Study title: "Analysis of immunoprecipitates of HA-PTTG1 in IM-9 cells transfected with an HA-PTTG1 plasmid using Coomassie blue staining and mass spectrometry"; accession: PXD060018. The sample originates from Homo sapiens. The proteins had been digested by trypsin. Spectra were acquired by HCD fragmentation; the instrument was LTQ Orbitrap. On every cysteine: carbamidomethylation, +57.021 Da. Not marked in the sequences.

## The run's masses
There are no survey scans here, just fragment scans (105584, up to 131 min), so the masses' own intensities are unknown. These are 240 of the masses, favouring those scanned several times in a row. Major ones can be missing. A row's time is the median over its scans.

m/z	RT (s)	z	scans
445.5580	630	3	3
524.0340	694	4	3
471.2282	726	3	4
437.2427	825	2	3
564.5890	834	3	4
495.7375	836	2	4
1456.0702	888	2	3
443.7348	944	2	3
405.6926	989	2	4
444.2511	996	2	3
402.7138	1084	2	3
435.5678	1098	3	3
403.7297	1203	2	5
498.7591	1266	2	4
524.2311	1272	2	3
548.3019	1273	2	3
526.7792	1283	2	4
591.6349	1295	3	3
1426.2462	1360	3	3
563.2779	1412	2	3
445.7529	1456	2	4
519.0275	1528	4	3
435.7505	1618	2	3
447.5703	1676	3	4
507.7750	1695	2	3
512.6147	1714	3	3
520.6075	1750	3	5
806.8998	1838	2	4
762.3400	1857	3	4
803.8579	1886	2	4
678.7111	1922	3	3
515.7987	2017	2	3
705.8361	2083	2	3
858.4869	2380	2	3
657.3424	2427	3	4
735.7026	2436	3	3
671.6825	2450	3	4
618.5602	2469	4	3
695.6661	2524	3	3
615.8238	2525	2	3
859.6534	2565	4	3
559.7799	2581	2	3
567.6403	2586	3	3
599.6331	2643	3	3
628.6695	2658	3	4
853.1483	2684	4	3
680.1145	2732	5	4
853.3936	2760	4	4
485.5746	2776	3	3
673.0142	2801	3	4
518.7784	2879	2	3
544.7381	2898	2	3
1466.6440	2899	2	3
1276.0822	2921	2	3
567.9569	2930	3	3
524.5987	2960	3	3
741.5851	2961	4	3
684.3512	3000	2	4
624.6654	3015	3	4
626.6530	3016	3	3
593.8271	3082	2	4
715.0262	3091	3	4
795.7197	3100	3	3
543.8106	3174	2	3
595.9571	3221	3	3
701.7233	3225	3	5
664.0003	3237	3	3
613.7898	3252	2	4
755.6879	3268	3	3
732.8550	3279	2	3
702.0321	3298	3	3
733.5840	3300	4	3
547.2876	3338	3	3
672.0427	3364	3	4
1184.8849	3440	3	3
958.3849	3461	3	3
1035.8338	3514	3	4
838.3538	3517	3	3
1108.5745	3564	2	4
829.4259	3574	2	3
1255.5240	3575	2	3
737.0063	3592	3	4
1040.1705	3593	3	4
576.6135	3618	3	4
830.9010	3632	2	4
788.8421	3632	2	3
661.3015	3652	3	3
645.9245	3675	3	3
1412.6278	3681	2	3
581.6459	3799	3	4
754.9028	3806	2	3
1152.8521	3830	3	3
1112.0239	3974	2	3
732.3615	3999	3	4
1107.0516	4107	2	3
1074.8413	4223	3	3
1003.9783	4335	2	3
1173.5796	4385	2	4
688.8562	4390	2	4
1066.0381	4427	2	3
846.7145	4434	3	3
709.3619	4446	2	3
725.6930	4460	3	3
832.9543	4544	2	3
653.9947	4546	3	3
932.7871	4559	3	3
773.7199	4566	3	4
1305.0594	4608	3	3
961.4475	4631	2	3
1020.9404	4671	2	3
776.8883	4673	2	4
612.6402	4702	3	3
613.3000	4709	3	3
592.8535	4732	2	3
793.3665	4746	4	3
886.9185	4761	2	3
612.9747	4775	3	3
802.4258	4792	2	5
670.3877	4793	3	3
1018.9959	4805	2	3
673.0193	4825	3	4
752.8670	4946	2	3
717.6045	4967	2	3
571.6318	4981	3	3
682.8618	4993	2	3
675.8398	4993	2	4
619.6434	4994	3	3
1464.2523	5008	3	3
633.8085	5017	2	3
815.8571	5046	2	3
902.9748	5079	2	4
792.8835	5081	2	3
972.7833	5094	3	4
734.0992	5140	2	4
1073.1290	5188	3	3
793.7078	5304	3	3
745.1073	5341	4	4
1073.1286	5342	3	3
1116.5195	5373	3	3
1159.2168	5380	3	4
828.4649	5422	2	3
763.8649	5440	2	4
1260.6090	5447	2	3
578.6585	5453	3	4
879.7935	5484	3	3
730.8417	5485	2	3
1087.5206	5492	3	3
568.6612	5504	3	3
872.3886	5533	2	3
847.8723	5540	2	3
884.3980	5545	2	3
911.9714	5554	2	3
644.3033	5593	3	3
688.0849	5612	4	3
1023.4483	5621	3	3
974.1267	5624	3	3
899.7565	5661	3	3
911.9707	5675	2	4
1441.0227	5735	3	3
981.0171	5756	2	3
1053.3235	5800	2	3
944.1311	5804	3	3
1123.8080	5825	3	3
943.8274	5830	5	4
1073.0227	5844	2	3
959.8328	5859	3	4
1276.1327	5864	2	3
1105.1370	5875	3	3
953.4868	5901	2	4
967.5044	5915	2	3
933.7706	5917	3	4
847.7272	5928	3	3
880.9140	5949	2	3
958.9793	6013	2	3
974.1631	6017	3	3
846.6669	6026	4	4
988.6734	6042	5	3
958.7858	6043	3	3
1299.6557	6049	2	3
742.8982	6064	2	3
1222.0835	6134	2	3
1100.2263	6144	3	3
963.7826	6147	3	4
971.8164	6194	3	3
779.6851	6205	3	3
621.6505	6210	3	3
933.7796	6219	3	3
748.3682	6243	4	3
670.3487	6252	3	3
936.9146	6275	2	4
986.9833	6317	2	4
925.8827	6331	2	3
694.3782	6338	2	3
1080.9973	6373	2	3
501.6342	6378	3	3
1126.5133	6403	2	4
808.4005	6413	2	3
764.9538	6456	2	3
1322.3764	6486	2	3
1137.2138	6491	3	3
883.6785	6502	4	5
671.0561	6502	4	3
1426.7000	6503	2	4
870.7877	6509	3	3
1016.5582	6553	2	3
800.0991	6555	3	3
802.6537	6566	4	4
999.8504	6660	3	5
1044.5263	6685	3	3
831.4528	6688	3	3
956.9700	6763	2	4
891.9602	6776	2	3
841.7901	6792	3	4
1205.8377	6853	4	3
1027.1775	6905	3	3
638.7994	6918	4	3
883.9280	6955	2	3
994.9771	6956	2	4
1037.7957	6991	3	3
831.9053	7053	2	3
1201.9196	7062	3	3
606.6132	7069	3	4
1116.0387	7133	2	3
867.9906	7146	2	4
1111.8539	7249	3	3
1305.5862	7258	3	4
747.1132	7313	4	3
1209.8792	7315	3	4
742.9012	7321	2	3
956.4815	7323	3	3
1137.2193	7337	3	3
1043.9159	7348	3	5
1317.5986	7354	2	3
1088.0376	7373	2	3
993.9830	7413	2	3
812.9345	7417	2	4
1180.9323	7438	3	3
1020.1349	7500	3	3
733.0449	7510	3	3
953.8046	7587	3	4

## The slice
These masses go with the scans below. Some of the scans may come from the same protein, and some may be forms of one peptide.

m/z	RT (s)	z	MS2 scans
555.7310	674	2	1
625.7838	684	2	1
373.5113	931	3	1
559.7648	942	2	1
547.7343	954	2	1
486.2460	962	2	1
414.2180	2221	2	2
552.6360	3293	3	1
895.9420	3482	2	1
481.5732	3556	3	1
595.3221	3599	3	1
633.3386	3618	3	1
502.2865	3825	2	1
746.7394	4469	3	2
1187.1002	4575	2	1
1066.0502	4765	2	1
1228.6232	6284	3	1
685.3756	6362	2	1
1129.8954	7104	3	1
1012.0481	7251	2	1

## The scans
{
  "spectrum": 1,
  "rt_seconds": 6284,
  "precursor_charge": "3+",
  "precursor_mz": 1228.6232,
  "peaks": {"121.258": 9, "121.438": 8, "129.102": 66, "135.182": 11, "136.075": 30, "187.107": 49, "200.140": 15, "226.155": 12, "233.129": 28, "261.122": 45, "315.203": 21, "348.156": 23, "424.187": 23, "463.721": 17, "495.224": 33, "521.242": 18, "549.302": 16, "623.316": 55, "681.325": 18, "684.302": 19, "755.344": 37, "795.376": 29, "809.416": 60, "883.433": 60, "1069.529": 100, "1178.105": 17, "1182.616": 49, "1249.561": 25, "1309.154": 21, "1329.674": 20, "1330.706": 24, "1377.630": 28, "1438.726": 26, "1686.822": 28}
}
Possible peptides:
* YPSYGLNYYQQKPVALINNQFLPYPYYAKPA (very likely)
Protein: Kappa-casein (CSN3, P02668, Bos taurus), a common contaminant
Matched peaks: [(136.075, "immonium Y"), (187.107, "y2"), (200.140, "int(AK)"), (226.155, "int(KP)"), (233.129, "a2"), (261.122, "b2"), (315.203, "y3"), (348.156, "b3"), (424.187, "int(YPY)"), (495.224, "int(PYYA)"), (521.242, "int(PYPY)"), (549.302, "y5"), (623.316, "int(PYYAK)"), (681.325, "b6"), (684.302, "int(PYPYY)"), (755.344, "int(PYPYYA)"), (795.376, "b7"), (809.416, "y7"), (1069.529, "y9"), (1178.105, "b20++"), (1182.616, "y10"), (1249.561, "b10"), (1329.674, "y11"), (1377.630, "b11")]

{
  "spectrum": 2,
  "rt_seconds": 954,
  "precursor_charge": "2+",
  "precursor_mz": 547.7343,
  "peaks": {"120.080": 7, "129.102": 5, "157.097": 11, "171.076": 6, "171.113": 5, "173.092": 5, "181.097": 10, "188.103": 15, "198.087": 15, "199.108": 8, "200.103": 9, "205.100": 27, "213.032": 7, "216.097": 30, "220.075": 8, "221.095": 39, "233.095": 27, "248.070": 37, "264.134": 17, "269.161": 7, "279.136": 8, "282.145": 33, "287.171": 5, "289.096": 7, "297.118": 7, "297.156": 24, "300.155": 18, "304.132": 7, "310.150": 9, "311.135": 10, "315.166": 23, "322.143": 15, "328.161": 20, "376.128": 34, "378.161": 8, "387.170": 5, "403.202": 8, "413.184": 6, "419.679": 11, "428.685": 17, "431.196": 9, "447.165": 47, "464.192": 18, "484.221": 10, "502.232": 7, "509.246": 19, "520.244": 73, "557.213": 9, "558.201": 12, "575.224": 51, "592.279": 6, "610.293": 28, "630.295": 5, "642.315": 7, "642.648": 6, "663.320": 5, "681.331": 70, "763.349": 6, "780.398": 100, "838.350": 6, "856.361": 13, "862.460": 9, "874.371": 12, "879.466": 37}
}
Possible peptides:
* SCQAQPTTMA (near certain)
Protein: Kappa-casein (CSN3, P02668, Bos taurus), a common contaminant
Matched peaks: [(220.075, "a2"), (221.095, "y2"), (248.070, "b2"), (282.145, "int(PTT-H2O)"), (297.156, "int(AQP)"), (300.155, "int(PTT)"), (304.132, "y3-H2O"), (322.143, "y3"), (328.161, "int(QAQ)"), (376.128, "b3"), (431.196, "int(PTTM)"), (447.165, "b4"), (502.232, "y5-H2O"), (520.244, "y5"), (557.213, "b5-H2O"), (558.201, "b5-NH3"), (575.224, "b5"), (630.295, "y6-H2O"), (856.361, "b8-H2O"), (874.371, "b8")]

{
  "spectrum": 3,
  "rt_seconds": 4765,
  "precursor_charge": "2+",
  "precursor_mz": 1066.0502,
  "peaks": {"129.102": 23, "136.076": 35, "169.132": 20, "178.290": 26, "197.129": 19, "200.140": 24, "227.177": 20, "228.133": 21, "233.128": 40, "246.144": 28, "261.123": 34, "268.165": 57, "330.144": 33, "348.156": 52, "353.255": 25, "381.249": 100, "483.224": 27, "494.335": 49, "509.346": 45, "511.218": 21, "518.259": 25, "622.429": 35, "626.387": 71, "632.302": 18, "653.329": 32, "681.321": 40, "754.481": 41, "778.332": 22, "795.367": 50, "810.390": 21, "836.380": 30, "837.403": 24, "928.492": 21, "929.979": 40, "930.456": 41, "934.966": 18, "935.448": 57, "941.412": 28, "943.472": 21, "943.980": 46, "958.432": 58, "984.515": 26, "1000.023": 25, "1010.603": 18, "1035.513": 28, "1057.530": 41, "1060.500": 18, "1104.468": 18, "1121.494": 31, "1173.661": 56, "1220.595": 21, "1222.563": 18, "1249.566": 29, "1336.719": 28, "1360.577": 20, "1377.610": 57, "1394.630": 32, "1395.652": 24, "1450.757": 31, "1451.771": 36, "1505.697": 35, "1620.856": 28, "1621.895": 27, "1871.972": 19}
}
Against scan 1, the neutral mass is about 1552.76 Da lighter. The peaks in common include scan 1's b2, b3, b6, b7, b10 and b11.
Possible peptides:
* YPSYGLNYYQQKPVALIN (near certain)
Protein: Kappa-casein (CSN3, P02668, Bos taurus), a common contaminant
Matched peaks: [(136.076, "immonium Y"), (169.132, "int(PV-CO)"), (197.129, "int(PV)"), (227.177, "int(LI)"), (228.133, "y2-H2O"), (233.128, "a2"), (246.144, "y2"), (261.123, "b2"), (268.165, "int(PVA)"), (330.144, "b3-H2O"), (348.156, "b3"), (381.249, "int(PVAL)"), (483.224, "a4"), (494.335, "int(PVALI)"), (511.218, "b4"), (518.259, "int(PSYGL)"), (626.387, "y6"), (632.302, "int(PSYGLN)"), (653.329, "a6"), (681.321, "b6"), (754.481, "y7"), (778.332, "b7-NH3"), (795.367, "b7"), (934.966, "b16-NH3++"), (941.412, "b8-NH3"), (943.472, "b16++"), (943.980, "b16++ M+1"), (958.432, "b8"), (984.515, "y17++"), (1000.023, "b17++"), (1010.603, "y9"), (1057.530, "precursor-NH3++"), (1104.468, "b9-NH3"), (1121.494, "b9"), (1173.661, "y10"), (1249.566, "b10"), (1336.719, "y11"), (1360.577, "b11-NH3"), (1377.610, "b11"), (1450.757, "y12"), (1451.771, "y12 M+1"), (1505.697, "b12"), (1620.856, "y14")]

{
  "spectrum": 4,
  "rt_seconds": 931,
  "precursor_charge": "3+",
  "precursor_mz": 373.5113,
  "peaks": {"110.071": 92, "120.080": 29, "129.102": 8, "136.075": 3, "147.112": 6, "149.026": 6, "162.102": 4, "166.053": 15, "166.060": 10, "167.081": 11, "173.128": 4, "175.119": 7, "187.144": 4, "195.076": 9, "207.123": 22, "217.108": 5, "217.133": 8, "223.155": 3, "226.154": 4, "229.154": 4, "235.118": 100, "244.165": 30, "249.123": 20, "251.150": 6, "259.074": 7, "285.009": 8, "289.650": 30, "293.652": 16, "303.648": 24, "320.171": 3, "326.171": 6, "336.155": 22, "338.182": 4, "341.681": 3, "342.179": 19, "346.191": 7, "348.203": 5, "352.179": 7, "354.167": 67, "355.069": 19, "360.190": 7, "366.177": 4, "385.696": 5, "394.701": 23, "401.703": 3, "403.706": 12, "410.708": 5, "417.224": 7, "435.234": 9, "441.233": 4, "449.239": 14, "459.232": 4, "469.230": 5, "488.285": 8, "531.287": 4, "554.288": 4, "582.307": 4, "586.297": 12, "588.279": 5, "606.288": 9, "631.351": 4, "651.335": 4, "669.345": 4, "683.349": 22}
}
Possible peptides:
* HPHPHLSFM(ox) (near certain)
Protein: Kappa-casein (CSN3, P02668, Bos taurus), a common contaminant
Matched peaks: [(110.071, "immonium H"), (120.080, "immonium F"), (166.053, "y1"), (207.123, "a2"), (217.108, "b2-H2O"), (223.155, "int(HL-CO)"), (235.118, "b2"), (249.123, "y2-CH4SO"), (251.150, "int(HL)"), (303.648, "b5++"), (320.171, "int(HLS-H2O)"), (336.155, "y3-CH4SO"), (338.182, "int(HLS)"), (348.203, "int(PHL)"), (352.179, "precursor-CH4SO+++"), (354.167, "b3-H2O"), (360.190, "b6++"), (394.701, "b7-H2O++"), (403.706, "b7++"), (435.234, "int(PHLS)"), (441.233, "a4"), (449.239, "y4-CH4SO"), (469.230, "b4"), (586.297, "y5-CH4SO"), (588.279, "b5-H2O"), (606.288, "b5"), (669.345, "int(PHPHLS)"), (683.349, "y6-CH4SO")]

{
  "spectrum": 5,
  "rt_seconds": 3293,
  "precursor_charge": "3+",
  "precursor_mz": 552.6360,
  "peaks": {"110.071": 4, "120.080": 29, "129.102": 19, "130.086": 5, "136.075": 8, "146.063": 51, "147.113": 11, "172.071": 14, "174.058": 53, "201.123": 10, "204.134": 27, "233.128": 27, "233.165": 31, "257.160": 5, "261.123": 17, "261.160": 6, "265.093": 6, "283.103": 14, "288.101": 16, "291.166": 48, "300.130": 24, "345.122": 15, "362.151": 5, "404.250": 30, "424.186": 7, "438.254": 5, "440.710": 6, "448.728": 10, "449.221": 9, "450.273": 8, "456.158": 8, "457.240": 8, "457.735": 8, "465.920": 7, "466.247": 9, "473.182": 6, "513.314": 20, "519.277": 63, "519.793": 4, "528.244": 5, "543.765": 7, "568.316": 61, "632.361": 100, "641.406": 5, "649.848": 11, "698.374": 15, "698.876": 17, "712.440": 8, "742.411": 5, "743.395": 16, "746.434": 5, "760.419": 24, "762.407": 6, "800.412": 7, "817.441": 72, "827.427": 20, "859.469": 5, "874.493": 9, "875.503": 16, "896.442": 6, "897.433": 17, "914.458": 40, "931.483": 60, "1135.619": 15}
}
Possible peptides:
* FLPYPYYAKPAAVR (near certain)
Protein: Kappa-casein (CSN3, P02668, Bos taurus), a common contaminant
Matched peaks: [(120.080, "immonium F"), (136.075, "immonium Y"), (233.165, "a2"), (257.160, "y5++"), (261.160, "b2"), (438.254, "y8++"), (465.920, "y12+++"), (513.314, "y5"), (519.793, "y9++"), (568.316, "y10++"), (641.406, "y6"), (649.848, "y11++"), (698.374, "y12++"), (698.876, "y12++ M+1"), (712.440, "y7"), (875.503, "y8"), (1135.619, "y10")]

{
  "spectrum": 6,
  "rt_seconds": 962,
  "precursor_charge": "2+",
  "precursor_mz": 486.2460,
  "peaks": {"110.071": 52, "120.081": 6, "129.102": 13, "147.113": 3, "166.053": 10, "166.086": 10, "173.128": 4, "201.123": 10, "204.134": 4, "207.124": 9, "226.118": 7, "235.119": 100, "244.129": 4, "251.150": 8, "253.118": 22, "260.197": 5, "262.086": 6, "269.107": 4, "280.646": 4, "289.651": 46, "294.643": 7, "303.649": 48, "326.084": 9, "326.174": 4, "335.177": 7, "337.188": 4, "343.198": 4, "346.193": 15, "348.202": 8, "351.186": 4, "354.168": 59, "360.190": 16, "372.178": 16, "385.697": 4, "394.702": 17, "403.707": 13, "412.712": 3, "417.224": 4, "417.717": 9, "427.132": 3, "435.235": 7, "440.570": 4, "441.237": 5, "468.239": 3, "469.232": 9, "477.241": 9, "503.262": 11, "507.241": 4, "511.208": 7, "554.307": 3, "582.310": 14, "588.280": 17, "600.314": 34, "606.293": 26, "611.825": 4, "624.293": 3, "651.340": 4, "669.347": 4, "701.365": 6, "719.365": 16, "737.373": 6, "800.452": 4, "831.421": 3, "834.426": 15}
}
Relative to scan 4, the neutral mass is about 147.03 Da lighter. Shared peaks include scan 4's b2, b4, b5, b5++, b6++ and b7++.
Possible peptides:
* HPHPHLSF (near certain)
Protein: Kappa-casein (CSN3, P02668, Bos taurus), a common contaminant
Matched peaks: [(110.071, "immonium H"), (120.081, "immonium F"), (166.086, "y1"), (173.128, "int(LS-CO)"), (201.123, "int(LS)"), (207.124, "a2"), (235.119, "b2"), (251.150, "int(HL)"), (253.118, "y2"), (294.643, "b5-H2O++"), (303.649, "b5++"), (348.202, "int(PHL)"), (351.186, "b6-H2O++"), (354.168, "b3-H2O"), (360.190, "b6++"), (372.178, "b3"), (394.702, "b7-H2O++"), (403.707, "b7++"), (417.717, "y7++"), (435.235, "int(PHLS)"), (441.237, "a4"), (469.232, "b4"), (477.241, "precursor-H2O++"), (503.262, "y4"), (582.310, "y5-H2O"), (588.280, "b5-H2O"), (600.314, "y5"), (606.293, "b5"), (669.347, "int(PHPHLS)"), (701.365, "b6-H2O"), (737.373, "y6"), (834.426, "y7")]

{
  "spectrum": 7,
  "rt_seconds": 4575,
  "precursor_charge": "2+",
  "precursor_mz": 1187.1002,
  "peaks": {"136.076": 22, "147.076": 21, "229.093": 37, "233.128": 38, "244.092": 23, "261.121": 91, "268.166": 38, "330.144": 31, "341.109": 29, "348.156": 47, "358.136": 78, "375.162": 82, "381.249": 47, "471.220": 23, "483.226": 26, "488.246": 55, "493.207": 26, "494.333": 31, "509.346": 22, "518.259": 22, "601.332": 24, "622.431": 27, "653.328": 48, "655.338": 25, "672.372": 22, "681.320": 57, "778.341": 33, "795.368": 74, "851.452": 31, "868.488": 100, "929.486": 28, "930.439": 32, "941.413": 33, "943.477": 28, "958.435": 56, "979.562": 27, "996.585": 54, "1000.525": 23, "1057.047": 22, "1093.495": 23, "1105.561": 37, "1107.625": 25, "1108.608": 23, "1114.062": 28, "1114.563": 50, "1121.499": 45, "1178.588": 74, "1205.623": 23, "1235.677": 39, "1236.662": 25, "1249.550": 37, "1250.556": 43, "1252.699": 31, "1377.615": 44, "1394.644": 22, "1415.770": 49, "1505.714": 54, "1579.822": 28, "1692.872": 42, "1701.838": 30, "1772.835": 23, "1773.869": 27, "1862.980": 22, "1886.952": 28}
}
Compared with scan 3, the neutral mass is about 242.10 Da heavier. Shared peaks include that scan's b6, b7, b8, b9, b10, b11, b12 and b16++. Moved by the same mass: scan 3's y2 to 488.246 (y4 here), y6 to 868.488 (y8 here), y7 to 996.585 (y9 here), y9 to 1252.699 (y11 here), y10 to 1415.770 (y12 here).
Possible peptides:
* YPSYGLNYYQQKPVALINNQ (near certain)
Protein: Kappa-casein (CSN3, P02668, Bos taurus), a common contaminant
Matched peaks: [(136.076, "immonium Y"), (147.076, "y1"), (229.093, "int(NN)"), (233.128, "a2"), (244.092, "y2-NH3"), (261.121, "b2"), (268.166, "int(PVA)"), (330.144, "b3-H2O"), (348.156, "b3"), (358.136, "y3-NH3"), (375.162, "y3"), (381.249, "int(PVAL)"), (471.220, "y4-NH3"), (488.246, "y4"), (493.207, "b4-H2O"), (494.333, "int(PVALI)"), (518.259, "int(PSYGL)"), (601.332, "y5"), (653.328, "a6"), (655.338, "y6-NH3"), (672.372, "y6"), (681.320, "b6"), (778.341, "b7-NH3"), (795.368, "b7"), (851.452, "y8-NH3"), (868.488, "y8"), (930.439, "a8"), (941.413, "b8-NH3"), (943.477, "b16++"), (958.435, "b8"), (979.562, "y9-NH3"), (996.585, "y9"), (1057.047, "b18++"), (1093.495, "a9"), (1105.561, "y19++"), (1107.625, "y10-NH3"), (1114.062, "b19++"), (1114.563, "b19++ M+1"), (1121.499, "b9"), (1178.588, "precursor-NH3++"), (1235.677, "y11-NH3"), (1249.550, "b10"), (1250.556, "b10 M+1"), (1252.699, "y11"), (1377.615, "b11"), (1415.770, "y12"), (1505.714, "b12"), (1692.872, "y14"), (1701.838, "b14"), (1862.980, "y16")]

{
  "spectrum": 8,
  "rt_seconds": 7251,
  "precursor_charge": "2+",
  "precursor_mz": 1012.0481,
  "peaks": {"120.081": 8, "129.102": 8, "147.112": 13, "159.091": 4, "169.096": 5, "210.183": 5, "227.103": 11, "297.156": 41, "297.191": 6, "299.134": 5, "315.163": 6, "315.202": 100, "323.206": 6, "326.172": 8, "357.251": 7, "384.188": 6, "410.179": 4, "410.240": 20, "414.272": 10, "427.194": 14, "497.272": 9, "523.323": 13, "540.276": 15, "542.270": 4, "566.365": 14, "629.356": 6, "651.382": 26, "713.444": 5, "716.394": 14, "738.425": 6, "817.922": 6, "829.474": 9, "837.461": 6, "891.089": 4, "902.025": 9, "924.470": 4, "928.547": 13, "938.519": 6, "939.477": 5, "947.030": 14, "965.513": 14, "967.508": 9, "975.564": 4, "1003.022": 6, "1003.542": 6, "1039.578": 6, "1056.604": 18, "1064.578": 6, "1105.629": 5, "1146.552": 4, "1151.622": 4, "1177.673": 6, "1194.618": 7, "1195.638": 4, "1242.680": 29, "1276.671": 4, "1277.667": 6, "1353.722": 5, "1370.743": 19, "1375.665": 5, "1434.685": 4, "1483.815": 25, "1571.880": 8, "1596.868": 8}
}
Possible peptides:
* (carb)-SPAQILQWQVLSNTVPAK (very likely)
Protein: Kappa-casein (CSN3, P02668, Bos taurus), a common contaminant
Matched peaks: [(129.102, "y1-H2O"), (147.112, "y1"), (159.091, "immonium W"), (169.096, "int(PA)"), (297.156, "int(PAQ)"), (297.191, "y3-H2O"), (299.134, "b3"), (315.163, "int(LSN)"), (315.202, "y3"), (410.240, "int(PAQI)"), (414.272, "y4"), (427.194, "b4"), (523.323, "int(PAQIL)"), (540.276, "b5"), (542.270, "int(QWQV)"), (629.356, "y6"), (651.382, "int(PAQILQ)"), (716.394, "y7"), (829.474, "y8"), (928.547, "y9"), (938.519, "y17-NH3++"), (947.030, "y17++"), (967.508, "b8"), (1003.542, "precursor-NH3++"), (1039.578, "y10-NH3"), (1056.604, "y10"), (1194.618, "b10"), (1242.680, "y11"), (1353.722, "y12-NH3"), (1370.743, "y12"), (1483.815, "y13")]

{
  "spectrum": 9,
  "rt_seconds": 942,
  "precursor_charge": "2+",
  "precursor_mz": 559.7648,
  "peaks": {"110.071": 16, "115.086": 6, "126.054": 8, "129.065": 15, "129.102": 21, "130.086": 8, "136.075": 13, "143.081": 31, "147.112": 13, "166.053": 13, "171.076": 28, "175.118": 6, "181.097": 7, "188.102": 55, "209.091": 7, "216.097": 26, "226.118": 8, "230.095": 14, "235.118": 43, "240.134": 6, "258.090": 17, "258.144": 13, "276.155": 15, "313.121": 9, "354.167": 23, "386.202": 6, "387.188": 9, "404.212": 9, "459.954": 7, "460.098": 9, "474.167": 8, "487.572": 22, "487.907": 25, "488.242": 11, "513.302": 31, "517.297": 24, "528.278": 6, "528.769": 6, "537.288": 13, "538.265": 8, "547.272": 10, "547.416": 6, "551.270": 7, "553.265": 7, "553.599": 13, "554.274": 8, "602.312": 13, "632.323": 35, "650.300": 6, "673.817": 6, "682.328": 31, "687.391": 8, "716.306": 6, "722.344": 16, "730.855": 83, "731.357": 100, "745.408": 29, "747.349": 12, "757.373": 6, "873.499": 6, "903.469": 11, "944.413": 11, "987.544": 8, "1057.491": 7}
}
Relative to scan 6, the neutral mass is about 147.04 Da heavier. Shared peaks include that scan's b2. Moved by the same mass: that scan's y1 to 313.121 (y2 here), y4 to 650.300 (y5 here), y5 to 747.349 (y6 here).
Possible peptides:
* HPHPHLSFM(ox) (likely)
Protein: Kappa-casein (CSN3, P02668, Bos taurus), a common contaminant, if the peptide is right
Matched peaks: [(110.071, "immonium H"), (166.053, "y1"), (235.118, "b2"), (313.121, "y2"), (354.167, "b3-H2O"), (650.300, "y5"), (747.349, "y6")]

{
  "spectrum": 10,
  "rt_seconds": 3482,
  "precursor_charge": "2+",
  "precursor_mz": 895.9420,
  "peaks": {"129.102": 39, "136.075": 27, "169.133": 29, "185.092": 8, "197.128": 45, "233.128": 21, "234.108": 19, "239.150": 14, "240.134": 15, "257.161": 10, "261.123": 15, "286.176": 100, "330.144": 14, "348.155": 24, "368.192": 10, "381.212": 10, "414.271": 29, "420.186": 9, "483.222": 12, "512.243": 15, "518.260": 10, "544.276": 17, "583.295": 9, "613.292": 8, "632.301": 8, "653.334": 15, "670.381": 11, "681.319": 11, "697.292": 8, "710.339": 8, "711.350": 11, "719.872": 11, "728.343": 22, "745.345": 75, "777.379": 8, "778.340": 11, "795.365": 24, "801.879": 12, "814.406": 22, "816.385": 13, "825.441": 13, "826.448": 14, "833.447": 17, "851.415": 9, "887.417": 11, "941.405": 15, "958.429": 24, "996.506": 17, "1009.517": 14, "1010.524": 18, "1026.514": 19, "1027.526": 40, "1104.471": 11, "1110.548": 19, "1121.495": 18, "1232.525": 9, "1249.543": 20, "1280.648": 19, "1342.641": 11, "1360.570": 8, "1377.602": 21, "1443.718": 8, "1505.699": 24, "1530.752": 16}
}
Relative to scan 3, the neutral mass is about 340.22 Da lighter. Recurring here: that scan's b3, b6, b7, b8, b9, b10, b11 and b12. Shifted by that mass: that scan's y6 to 286.176 (y3 here), y7 to 414.271 (y4 here), y9 to 670.381 (y6 here), y10 to 833.447 (y7 here), y11 to 996.506 (y8 here).
Possible peptides:
* YPSYGLNYYQQKPVA (near certain)
Protein: Kappa-casein (CSN3, P02668, Bos taurus), a common contaminant
Matched peaks: [(136.075, "immonium Y"), (169.133, "int(PV-CO)"), (185.092, "int(PS)"), (197.128, "int(PV)"), (233.128, "a2"), (257.161, "int(QK)"), (261.123, "b2"), (286.176, "y3"), (330.144, "b3-H2O"), (348.155, "b3"), (414.271, "y4"), (420.186, "int(YQQ)"), (518.260, "int(PSYGL)"), (632.301, "int(PSYGLN)"), (670.381, "y6"), (681.319, "b6"), (778.340, "b7-NH3"), (795.365, "b7"), (801.879, "b13++"), (814.406, "y14++"), (833.447, "y7"), (851.415, "b14++"), (887.417, "precursor-NH3++"), (941.405, "b8-NH3"), (958.429, "b8"), (996.506, "y8"), (1104.471, "b9-NH3"), (1110.548, "y9"), (1121.495, "b9"), (1232.525, "b10-NH3"), (1249.543, "b10"), (1280.648, "y11"), (1360.570, "b11-NH3"), (1377.602, "b11"), (1443.718, "y12"), (1505.699, "b12"), (1530.752, "y13")]

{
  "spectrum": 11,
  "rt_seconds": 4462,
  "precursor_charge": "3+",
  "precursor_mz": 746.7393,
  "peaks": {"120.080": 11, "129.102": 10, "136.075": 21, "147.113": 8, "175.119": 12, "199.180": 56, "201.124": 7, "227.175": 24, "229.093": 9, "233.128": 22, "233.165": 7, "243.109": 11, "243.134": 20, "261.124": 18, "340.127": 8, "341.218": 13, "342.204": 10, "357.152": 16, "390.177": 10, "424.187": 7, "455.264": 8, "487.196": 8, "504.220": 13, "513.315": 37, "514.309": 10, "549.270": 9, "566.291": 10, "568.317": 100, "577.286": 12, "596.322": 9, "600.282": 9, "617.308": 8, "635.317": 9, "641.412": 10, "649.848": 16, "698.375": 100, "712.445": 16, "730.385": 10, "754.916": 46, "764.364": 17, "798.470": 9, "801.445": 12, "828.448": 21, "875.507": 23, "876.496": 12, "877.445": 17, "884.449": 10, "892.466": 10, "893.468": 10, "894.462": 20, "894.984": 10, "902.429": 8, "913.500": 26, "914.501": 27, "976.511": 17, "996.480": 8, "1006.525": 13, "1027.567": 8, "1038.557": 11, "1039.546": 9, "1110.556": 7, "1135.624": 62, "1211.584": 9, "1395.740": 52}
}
Relative to scan 5, the neutral mass is about 582.31 Da heavier. Shared peaks include that scan's y5, y6, y7, y8, y10, y10++, y11++ and y12++.
Possible peptides:
* LINNQFLPYPYYAKPAAVR (near certain)
Protein: Kappa-casein (CSN3, P02668, Bos taurus), a common contaminant
Matched peaks: [(120.080, "immonium F"), (136.075, "immonium Y"), (175.119, "y1"), (199.180, "a2"), (227.175, "b2"), (229.093, "int(NN)"), (233.128, "int(PY-CO)"), (243.109, "int(NQ)"), (261.124, "int(PY)"), (341.218, "b3"), (357.152, "int(NNQ)"), (390.177, "int(NQF)"), (424.187, "int(YPY)"), (455.264, "b4"), (504.220, "int(NNQF)"), (513.315, "y5"), (566.291, "b5-NH3"), (568.317, "y10++"), (641.412, "y6"), (649.848, "y11++"), (698.375, "y12++"), (712.445, "y7"), (730.385, "b6"), (754.916, "y13++"), (828.448, "y14++"), (875.507, "y8"), (1006.525, "y17++"), (1135.624, "y10"), (1395.740, "y12")]

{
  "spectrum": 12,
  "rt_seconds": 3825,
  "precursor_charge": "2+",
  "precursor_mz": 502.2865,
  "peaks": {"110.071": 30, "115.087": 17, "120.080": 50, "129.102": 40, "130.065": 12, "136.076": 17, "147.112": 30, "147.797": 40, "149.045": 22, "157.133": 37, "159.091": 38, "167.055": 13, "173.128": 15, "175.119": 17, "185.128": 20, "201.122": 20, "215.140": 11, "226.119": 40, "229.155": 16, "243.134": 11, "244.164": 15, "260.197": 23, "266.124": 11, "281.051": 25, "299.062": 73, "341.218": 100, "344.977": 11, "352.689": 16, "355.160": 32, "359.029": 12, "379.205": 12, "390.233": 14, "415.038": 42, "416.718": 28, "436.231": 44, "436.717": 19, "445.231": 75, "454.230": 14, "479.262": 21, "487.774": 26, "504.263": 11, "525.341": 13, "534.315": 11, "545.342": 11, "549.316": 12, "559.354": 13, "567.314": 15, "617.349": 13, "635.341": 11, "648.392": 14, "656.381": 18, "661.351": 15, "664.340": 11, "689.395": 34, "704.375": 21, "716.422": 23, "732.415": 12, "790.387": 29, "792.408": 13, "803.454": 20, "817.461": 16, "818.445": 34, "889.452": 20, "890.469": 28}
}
Possible peptides:
* LSFMAIPPK (near certain)
Protein: Kappa-casein (CSN3, P02668, Bos taurus), a common contaminant
Matched peaks: [(120.080, "immonium F"), (129.102, "y1-H2O"), (147.112, "y1"), (173.128, "a2"), (201.122, "b2"), (244.164, "y2"), (341.218, "y3"), (525.341, "y5"), (656.381, "y6"), (803.454, "y7"), (890.469, "y8")]

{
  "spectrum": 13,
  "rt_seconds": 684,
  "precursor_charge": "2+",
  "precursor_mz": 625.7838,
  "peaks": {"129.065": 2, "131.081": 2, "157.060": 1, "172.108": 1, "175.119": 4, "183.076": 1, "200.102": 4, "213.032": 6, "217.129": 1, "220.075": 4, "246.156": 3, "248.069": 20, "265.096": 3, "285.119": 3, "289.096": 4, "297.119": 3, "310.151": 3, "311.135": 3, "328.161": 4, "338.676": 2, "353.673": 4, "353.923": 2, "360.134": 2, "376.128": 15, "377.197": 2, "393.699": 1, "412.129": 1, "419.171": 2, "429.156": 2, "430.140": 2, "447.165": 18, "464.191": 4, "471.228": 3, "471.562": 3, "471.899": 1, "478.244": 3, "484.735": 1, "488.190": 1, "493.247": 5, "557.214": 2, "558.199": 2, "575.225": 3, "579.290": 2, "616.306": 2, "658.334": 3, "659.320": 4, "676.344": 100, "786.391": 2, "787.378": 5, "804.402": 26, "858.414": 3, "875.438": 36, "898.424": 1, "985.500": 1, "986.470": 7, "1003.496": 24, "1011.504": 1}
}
Relative to scan 2, the neutral mass is about 156.10 Da heavier. The peaks in common include scan 2's b2, b3, b4 and b5. Shifted by that mass: scan 2's y2 to 377.197 (y3 here), y3 to 478.244 (y4 here), y5 to 676.344 (y6 here).
Possible peptides:
* SCQAQPTTMAR (near certain)
Protein: Kappa-casein (CSN3, P02668, Bos taurus), a common contaminant
Matched peaks: [(172.108, "int(QA-CO)"), (175.119, "y1"), (200.102, "int(QA)"), (220.075, "a2"), (246.156, "y2"), (248.069, "b2"), (289.096, "int(CQ)"), (328.161, "int(QAQ)"), (338.676, "y6++"), (360.134, "int(CQA)"), (376.128, "b3"), (377.197, "y3"), (393.699, "y7-H2O++"), (419.171, "a4"), (429.156, "b4-H2O"), (430.140, "b4-NH3"), (447.165, "b4"), (478.244, "y4"), (488.190, "int(CQAQ)"), (493.247, "y9-H2O++"), (557.214, "b5-H2O"), (558.199, "b5-NH3"), (575.225, "b5"), (579.290, "y5"), (658.334, "y6-H2O"), (659.320, "y6-NH3"), (676.344, "y6"), (786.391, "y7-H2O"), (787.378, "y7-NH3"), (804.402, "y7"), (858.414, "y8-NH3"), (875.438, "y8"), (986.470, "y9-NH3"), (1003.496, "y9")]

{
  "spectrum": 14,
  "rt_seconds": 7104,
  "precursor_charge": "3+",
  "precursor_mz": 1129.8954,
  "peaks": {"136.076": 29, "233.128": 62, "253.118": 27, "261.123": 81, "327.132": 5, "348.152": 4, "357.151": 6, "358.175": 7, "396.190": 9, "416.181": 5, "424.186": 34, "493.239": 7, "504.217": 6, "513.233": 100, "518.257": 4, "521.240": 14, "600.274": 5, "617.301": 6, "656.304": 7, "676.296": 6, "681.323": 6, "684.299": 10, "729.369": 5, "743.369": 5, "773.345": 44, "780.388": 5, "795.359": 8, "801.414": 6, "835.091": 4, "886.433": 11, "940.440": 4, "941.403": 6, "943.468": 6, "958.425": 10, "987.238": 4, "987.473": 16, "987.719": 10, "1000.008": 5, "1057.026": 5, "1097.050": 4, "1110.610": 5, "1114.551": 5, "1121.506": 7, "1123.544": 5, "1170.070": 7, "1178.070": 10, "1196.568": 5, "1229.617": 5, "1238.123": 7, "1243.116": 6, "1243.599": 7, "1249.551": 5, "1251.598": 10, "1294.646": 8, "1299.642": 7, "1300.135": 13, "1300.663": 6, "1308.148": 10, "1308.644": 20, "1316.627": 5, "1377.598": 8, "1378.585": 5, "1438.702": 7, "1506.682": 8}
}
Against scan 1, this peptide measures about 296.18 Da lighter. The peaks in common include scan 1's b2, b3, b6, b7 and b10. Moved by the same mass: that scan's y5 to 253.118 (y2 here), y7 to 513.233 (y4 here), y9 to 773.345 (y6 here), y10 to 886.433 (y7 here).
Possible peptides:
* YPSYGLNYYQQKPVALINNQFLPYPYYA (near certain)
Protein: Kappa-casein (CSN3, P02668, Bos taurus), a common contaminant
Matched peaks: [(136.076, "immonium Y"), (233.128, "a2"), (253.118, "y2"), (261.123, "b2"), (327.132, "int(YY)"), (348.152, "b3"), (357.151, "int(NNQ)"), (358.175, "int(PYP)"), (416.181, "y3"), (424.186, "int(YPY)"), (504.217, "int(NNQF)"), (513.233, "y4"), (518.257, "int(PSYGL)"), (521.240, "int(PYPY)"), (676.296, "y5"), (681.323, "b6"), (684.299, "int(PYPYY)"), (773.345, "y6"), (795.359, "b7"), (886.433, "y7"), (941.403, "b8-NH3"), (943.468, "b16++"), (958.425, "b8"), (1000.008, "b17++"), (1057.026, "b18++"), (1121.506, "b9"), (1178.070, "b20++"), (1243.116, "b21-NH3++"), (1249.551, "b10"), (1251.598, "b21++"), (1299.642, "b22-NH3++"), (1300.135, "b22-NH3++ M+1"), (1308.148, "b22++"), (1308.644, "b22++ M+1"), (1377.598, "b11")]

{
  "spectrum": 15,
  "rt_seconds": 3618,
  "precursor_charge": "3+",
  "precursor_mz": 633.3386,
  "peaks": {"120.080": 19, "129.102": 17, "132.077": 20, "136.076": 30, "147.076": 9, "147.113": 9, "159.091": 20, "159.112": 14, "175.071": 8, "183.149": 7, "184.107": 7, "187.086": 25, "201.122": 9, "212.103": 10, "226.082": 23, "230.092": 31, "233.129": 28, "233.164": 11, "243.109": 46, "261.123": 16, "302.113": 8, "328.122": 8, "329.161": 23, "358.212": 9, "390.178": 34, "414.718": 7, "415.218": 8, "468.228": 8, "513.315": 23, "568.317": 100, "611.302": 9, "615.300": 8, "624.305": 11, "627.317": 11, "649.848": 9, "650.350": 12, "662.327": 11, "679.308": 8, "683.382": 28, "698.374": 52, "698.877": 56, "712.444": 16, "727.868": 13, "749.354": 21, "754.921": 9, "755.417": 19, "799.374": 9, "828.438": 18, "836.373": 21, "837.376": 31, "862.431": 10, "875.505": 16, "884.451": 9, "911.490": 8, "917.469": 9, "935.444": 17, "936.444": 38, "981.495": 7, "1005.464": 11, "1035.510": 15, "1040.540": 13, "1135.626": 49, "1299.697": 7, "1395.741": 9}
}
Against scan 5, this peptide measures about 242.11 Da heavier. Shared peaks include that scan's y5, y7, y8, y10, y10++, y11++ and y12++.
Possible peptides:
* NQFLPYPYYAKPAAVR (near certain)
Protein: Kappa-casein (CSN3, P02668, Bos taurus), a common contaminant
Matched peaks: [(120.080, "immonium F"), (136.076, "immonium Y"), (226.082, "b2-NH3"), (233.129, "int(PY-CO)"), (243.109, "b2"), (261.123, "int(PY)"), (358.212, "int(FLP)"), (390.178, "b3"), (513.315, "y5"), (568.317, "y10++"), (649.848, "y11++"), (650.350, "y11++ M+1"), (698.374, "y12++"), (698.877, "y12++ M+1"), (712.444, "y7"), (754.921, "y13++"), (875.505, "y8"), (1135.626, "y10"), (1395.741, "y12")]

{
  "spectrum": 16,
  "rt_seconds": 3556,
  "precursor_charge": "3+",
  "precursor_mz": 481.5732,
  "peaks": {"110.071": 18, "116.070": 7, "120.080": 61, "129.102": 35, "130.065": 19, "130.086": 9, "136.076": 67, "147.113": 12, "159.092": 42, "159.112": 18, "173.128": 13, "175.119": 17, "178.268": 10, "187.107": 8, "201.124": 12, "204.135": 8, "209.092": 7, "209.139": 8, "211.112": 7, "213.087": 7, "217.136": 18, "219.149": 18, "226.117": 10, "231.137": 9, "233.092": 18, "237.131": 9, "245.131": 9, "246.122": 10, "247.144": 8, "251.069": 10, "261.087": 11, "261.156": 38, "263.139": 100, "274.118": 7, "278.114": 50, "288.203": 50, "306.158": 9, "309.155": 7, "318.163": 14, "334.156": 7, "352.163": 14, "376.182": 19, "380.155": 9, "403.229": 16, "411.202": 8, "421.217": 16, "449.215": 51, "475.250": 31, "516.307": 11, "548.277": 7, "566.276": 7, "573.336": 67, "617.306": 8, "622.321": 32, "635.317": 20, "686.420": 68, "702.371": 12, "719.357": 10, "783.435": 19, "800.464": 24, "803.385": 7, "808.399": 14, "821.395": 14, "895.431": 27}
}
Possible peptides:
* PDVHVSWFVDNK (near certain)
Matched peaks: [(110.071, "immonium H"), (120.080, "immonium F"), (129.102, "y1-H2O"), (130.086, "y1-NH3"), (147.113, "y1"), (159.092, "immonium W"), (213.087, "b2"), (261.156, "y2"), (309.155, "b6-H2O++"), (318.163, "b6++"), (352.163, "int(DVH)"), (376.182, "y3"), (411.202, "b7++"), (421.217, "a4"), (449.215, "b4"), (475.250, "y4"), (548.277, "b5"), (566.276, "y9++"), (617.306, "b6-H2O"), (622.321, "y5"), (635.317, "b6"), (803.385, "b7-H2O"), (808.399, "y6"), (821.395, "b7"), (895.431, "y7")]

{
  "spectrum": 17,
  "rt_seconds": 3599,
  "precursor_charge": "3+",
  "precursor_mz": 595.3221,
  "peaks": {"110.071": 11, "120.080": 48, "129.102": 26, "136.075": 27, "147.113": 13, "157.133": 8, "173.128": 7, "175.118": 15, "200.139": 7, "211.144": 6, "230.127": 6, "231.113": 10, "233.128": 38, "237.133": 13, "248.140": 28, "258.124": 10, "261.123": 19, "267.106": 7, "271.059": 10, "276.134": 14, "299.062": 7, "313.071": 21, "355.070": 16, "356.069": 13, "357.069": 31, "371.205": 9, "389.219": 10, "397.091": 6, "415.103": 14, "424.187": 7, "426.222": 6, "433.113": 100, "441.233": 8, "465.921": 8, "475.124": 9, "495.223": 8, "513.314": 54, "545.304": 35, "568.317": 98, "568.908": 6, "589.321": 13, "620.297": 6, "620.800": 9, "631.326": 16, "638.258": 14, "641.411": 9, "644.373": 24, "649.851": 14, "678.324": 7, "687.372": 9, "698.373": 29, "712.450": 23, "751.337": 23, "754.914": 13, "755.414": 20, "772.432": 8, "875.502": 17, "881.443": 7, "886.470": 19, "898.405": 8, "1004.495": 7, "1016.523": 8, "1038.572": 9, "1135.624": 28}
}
Compared with scan 15, the neutral mass is about 114.05 Da lighter. The peaks in common include that scan's y5, y7, y8, y10, y10++, y11++, y12++ and y13++. Shifted by that mass: that scan's b3 to 276.134 (b2 here).
Possible peptides:
* QFLPYPYYAKPAAVR (near certain)
Protein: Kappa-casein (CSN3, P02668, Bos taurus), a common contaminant
Matched peaks: [(120.080, "immonium F"), (136.075, "immonium Y"), (175.118, "y1"), (200.139, "int(AK)"), (211.144, "int(LP)"), (233.128, "int(PY-CO)"), (248.140, "a2"), (258.124, "b2-H2O"), (261.123, "int(PY)"), (276.134, "b2"), (371.205, "b3-H2O"), (389.219, "b3"), (424.187, "int(YPY)"), (465.921, "y12+++"), (495.223, "int(PYYA)"), (513.314, "y5"), (568.317, "y10++"), (589.321, "precursor-H2O+++"), (631.326, "b5-H2O"), (641.411, "y6"), (649.851, "y11++"), (698.373, "y12++"), (712.450, "y7"), (754.914, "y13++"), (755.414, "y13++ M+1"), (875.502, "y8"), (1038.572, "y9"), (1135.624, "y10")]

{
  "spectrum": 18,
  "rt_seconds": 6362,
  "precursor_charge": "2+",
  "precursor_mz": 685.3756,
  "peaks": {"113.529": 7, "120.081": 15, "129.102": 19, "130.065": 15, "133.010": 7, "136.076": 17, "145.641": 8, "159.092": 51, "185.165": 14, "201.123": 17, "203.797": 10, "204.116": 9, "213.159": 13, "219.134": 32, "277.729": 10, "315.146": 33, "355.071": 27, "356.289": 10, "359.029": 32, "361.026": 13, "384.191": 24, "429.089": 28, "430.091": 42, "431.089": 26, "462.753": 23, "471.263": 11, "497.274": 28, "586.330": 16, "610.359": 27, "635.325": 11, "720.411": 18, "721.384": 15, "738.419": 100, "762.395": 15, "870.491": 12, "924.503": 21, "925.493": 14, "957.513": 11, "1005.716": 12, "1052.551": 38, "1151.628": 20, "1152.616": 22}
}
Possible peptides:
* SPAQILQWQVLS (near certain)
Protein: Kappa-casein (CSN3, P02668, Bos taurus), a common contaminant
Matched peaks: [(159.092, "immonium W"), (185.165, "int(VL-CO)"), (201.123, "y2-H2O"), (213.159, "int(VL)"), (219.134, "y2"), (315.146, "int(QW)"), (384.191, "b4"), (497.274, "b5"), (610.359, "b6"), (720.411, "b7-H2O"), (721.384, "b7-NH3"), (738.419, "b7"), (924.503, "b8"), (1052.551, "b9"), (1151.628, "b10")]

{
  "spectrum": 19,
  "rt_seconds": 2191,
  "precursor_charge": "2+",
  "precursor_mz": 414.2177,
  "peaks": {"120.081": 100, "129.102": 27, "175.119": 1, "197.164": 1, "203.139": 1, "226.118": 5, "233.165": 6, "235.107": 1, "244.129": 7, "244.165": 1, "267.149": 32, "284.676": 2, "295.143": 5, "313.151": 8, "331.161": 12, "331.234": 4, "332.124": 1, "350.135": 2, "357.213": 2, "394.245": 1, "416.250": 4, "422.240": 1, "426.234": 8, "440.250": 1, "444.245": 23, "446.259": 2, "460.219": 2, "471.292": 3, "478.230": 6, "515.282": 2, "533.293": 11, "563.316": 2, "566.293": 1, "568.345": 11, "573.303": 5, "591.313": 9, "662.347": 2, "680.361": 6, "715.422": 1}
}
Possible peptides:
* FFSDKIA (near certain)
Protein: Kappa-casein (CSN3, P02668, Bos taurus), a common contaminant
Matched peaks: [(120.081, "immonium F"), (203.139, "y2"), (235.107, "int(FS)"), (244.129, "int(DK)"), (267.149, "y5++"), (295.143, "b2"), (313.151, "b5++"), (331.161, "int(SDK)"), (331.234, "y3"), (332.124, "int(FSD-H2O)"), (350.135, "int(FSD)"), (357.213, "int(DKI)"), (444.245, "int(SDKI)"), (446.259, "y4"), (478.230, "int(FSDK)"), (515.282, "y5-H2O"), (533.293, "y5"), (662.347, "y6-H2O"), (680.361, "y6")]

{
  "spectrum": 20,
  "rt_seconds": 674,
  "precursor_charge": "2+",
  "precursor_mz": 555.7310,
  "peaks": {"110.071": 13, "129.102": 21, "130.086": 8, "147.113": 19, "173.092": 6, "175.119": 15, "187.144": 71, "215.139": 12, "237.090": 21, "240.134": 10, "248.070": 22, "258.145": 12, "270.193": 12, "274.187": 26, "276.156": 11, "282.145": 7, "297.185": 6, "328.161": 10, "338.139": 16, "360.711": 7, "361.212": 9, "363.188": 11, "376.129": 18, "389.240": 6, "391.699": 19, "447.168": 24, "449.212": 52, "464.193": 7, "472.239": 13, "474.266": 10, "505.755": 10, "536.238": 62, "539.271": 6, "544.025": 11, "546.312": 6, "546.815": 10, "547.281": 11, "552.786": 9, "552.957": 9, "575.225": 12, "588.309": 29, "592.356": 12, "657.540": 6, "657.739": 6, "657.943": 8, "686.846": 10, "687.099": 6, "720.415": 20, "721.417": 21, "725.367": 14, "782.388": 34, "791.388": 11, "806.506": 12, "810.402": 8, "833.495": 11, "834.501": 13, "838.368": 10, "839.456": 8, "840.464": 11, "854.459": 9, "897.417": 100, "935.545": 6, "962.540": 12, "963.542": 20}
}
Compared with scan 2, this peptide measures about 15.99 Da heavier. The peaks in common include that scan's b2, b3, b4 and b5. Shifted by that mass: scan 2's y2 to 237.090, y3 to 338.139, y5 to 536.238.
Possible peptides:
* SCQAQPTTM(ox)A (near certain)
Protein: Kappa-casein (CSN3, P02668, Bos taurus), a common contaminant
Matched peaks: [(173.092, "y2-CH4SO"), (237.090, "y2"), (248.070, "b2"), (338.139, "y3"), (376.129, "b3"), (447.168, "b4"), (472.239, "y5-CH4SO"), (536.238, "y5"), (575.225, "b5")]

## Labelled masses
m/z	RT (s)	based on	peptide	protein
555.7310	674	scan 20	SCQAQPTTM(ox)A	CSN3 of Bos taurus, a contaminant
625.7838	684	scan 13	SCQAQPTTMAR	CSN3 of Bos taurus, a contaminant
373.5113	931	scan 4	HPHPHLSFM(ox)	CSN3 of Bos taurus, a contaminant
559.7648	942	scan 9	HPHPHLSFM(ox) (uncertain)	CSN3 of Bos taurus, a contaminant, if the peptide is right
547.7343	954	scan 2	SCQAQPTTMA	CSN3 of Bos taurus, a contaminant
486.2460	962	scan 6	HPHPHLSF	CSN3 of Bos taurus, a contaminant
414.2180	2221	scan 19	FFSDKIA	CSN3 of Bos taurus, a contaminant
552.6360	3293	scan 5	FLPYPYYAKPAAVR	CSN3 of Bos taurus, a contaminant
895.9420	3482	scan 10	YPSYGLNYYQQKPVA	CSN3 of Bos taurus, a contaminant
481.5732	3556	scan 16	PDVHVSWFVDNK	-
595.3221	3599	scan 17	QFLPYPYYAKPAAVR	CSN3 of Bos taurus, a contaminant
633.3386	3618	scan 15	NQFLPYPYYAKPAAVR	CSN3 of Bos taurus, a contaminant
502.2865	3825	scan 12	LSFMAIPPK	CSN3 of Bos taurus, a contaminant
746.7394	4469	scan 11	LINNQFLPYPYYAKPAAVR	CSN3 of Bos taurus, a contaminant
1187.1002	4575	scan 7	YPSYGLNYYQQKPVALINNQ	CSN3 of Bos taurus, a contaminant
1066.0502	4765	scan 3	YPSYGLNYYQQKPVALIN	CSN3 of Bos taurus, a contaminant
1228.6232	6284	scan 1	YPSYGLNYYQQKPVALINNQFLPYPYYAKPA	CSN3 of Bos taurus, a contaminant
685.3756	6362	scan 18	SPAQILQWQVLS	CSN3 of Bos taurus, a contaminant
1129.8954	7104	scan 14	YPSYGLNYYQQKPVALINNQFLPYPYYA	CSN3 of Bos taurus, a contaminant
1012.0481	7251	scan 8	(carb)-SPAQILQWQVLSNTVPAK	CSN3 of Bos taurus, a contaminant

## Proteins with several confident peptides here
- Scans 1, 2, 3, 4, 5, 6, 7, 8, 10, 11, 12, 13, 14, 15, 17, 18, 19 and 20: 17 peptides of Kappa-casein (CSN3, P02668, Bos taurus), a common contaminant. These scans cover residues 38-44 and 56-132 of its 190 residues. Scan 9 may belong here too.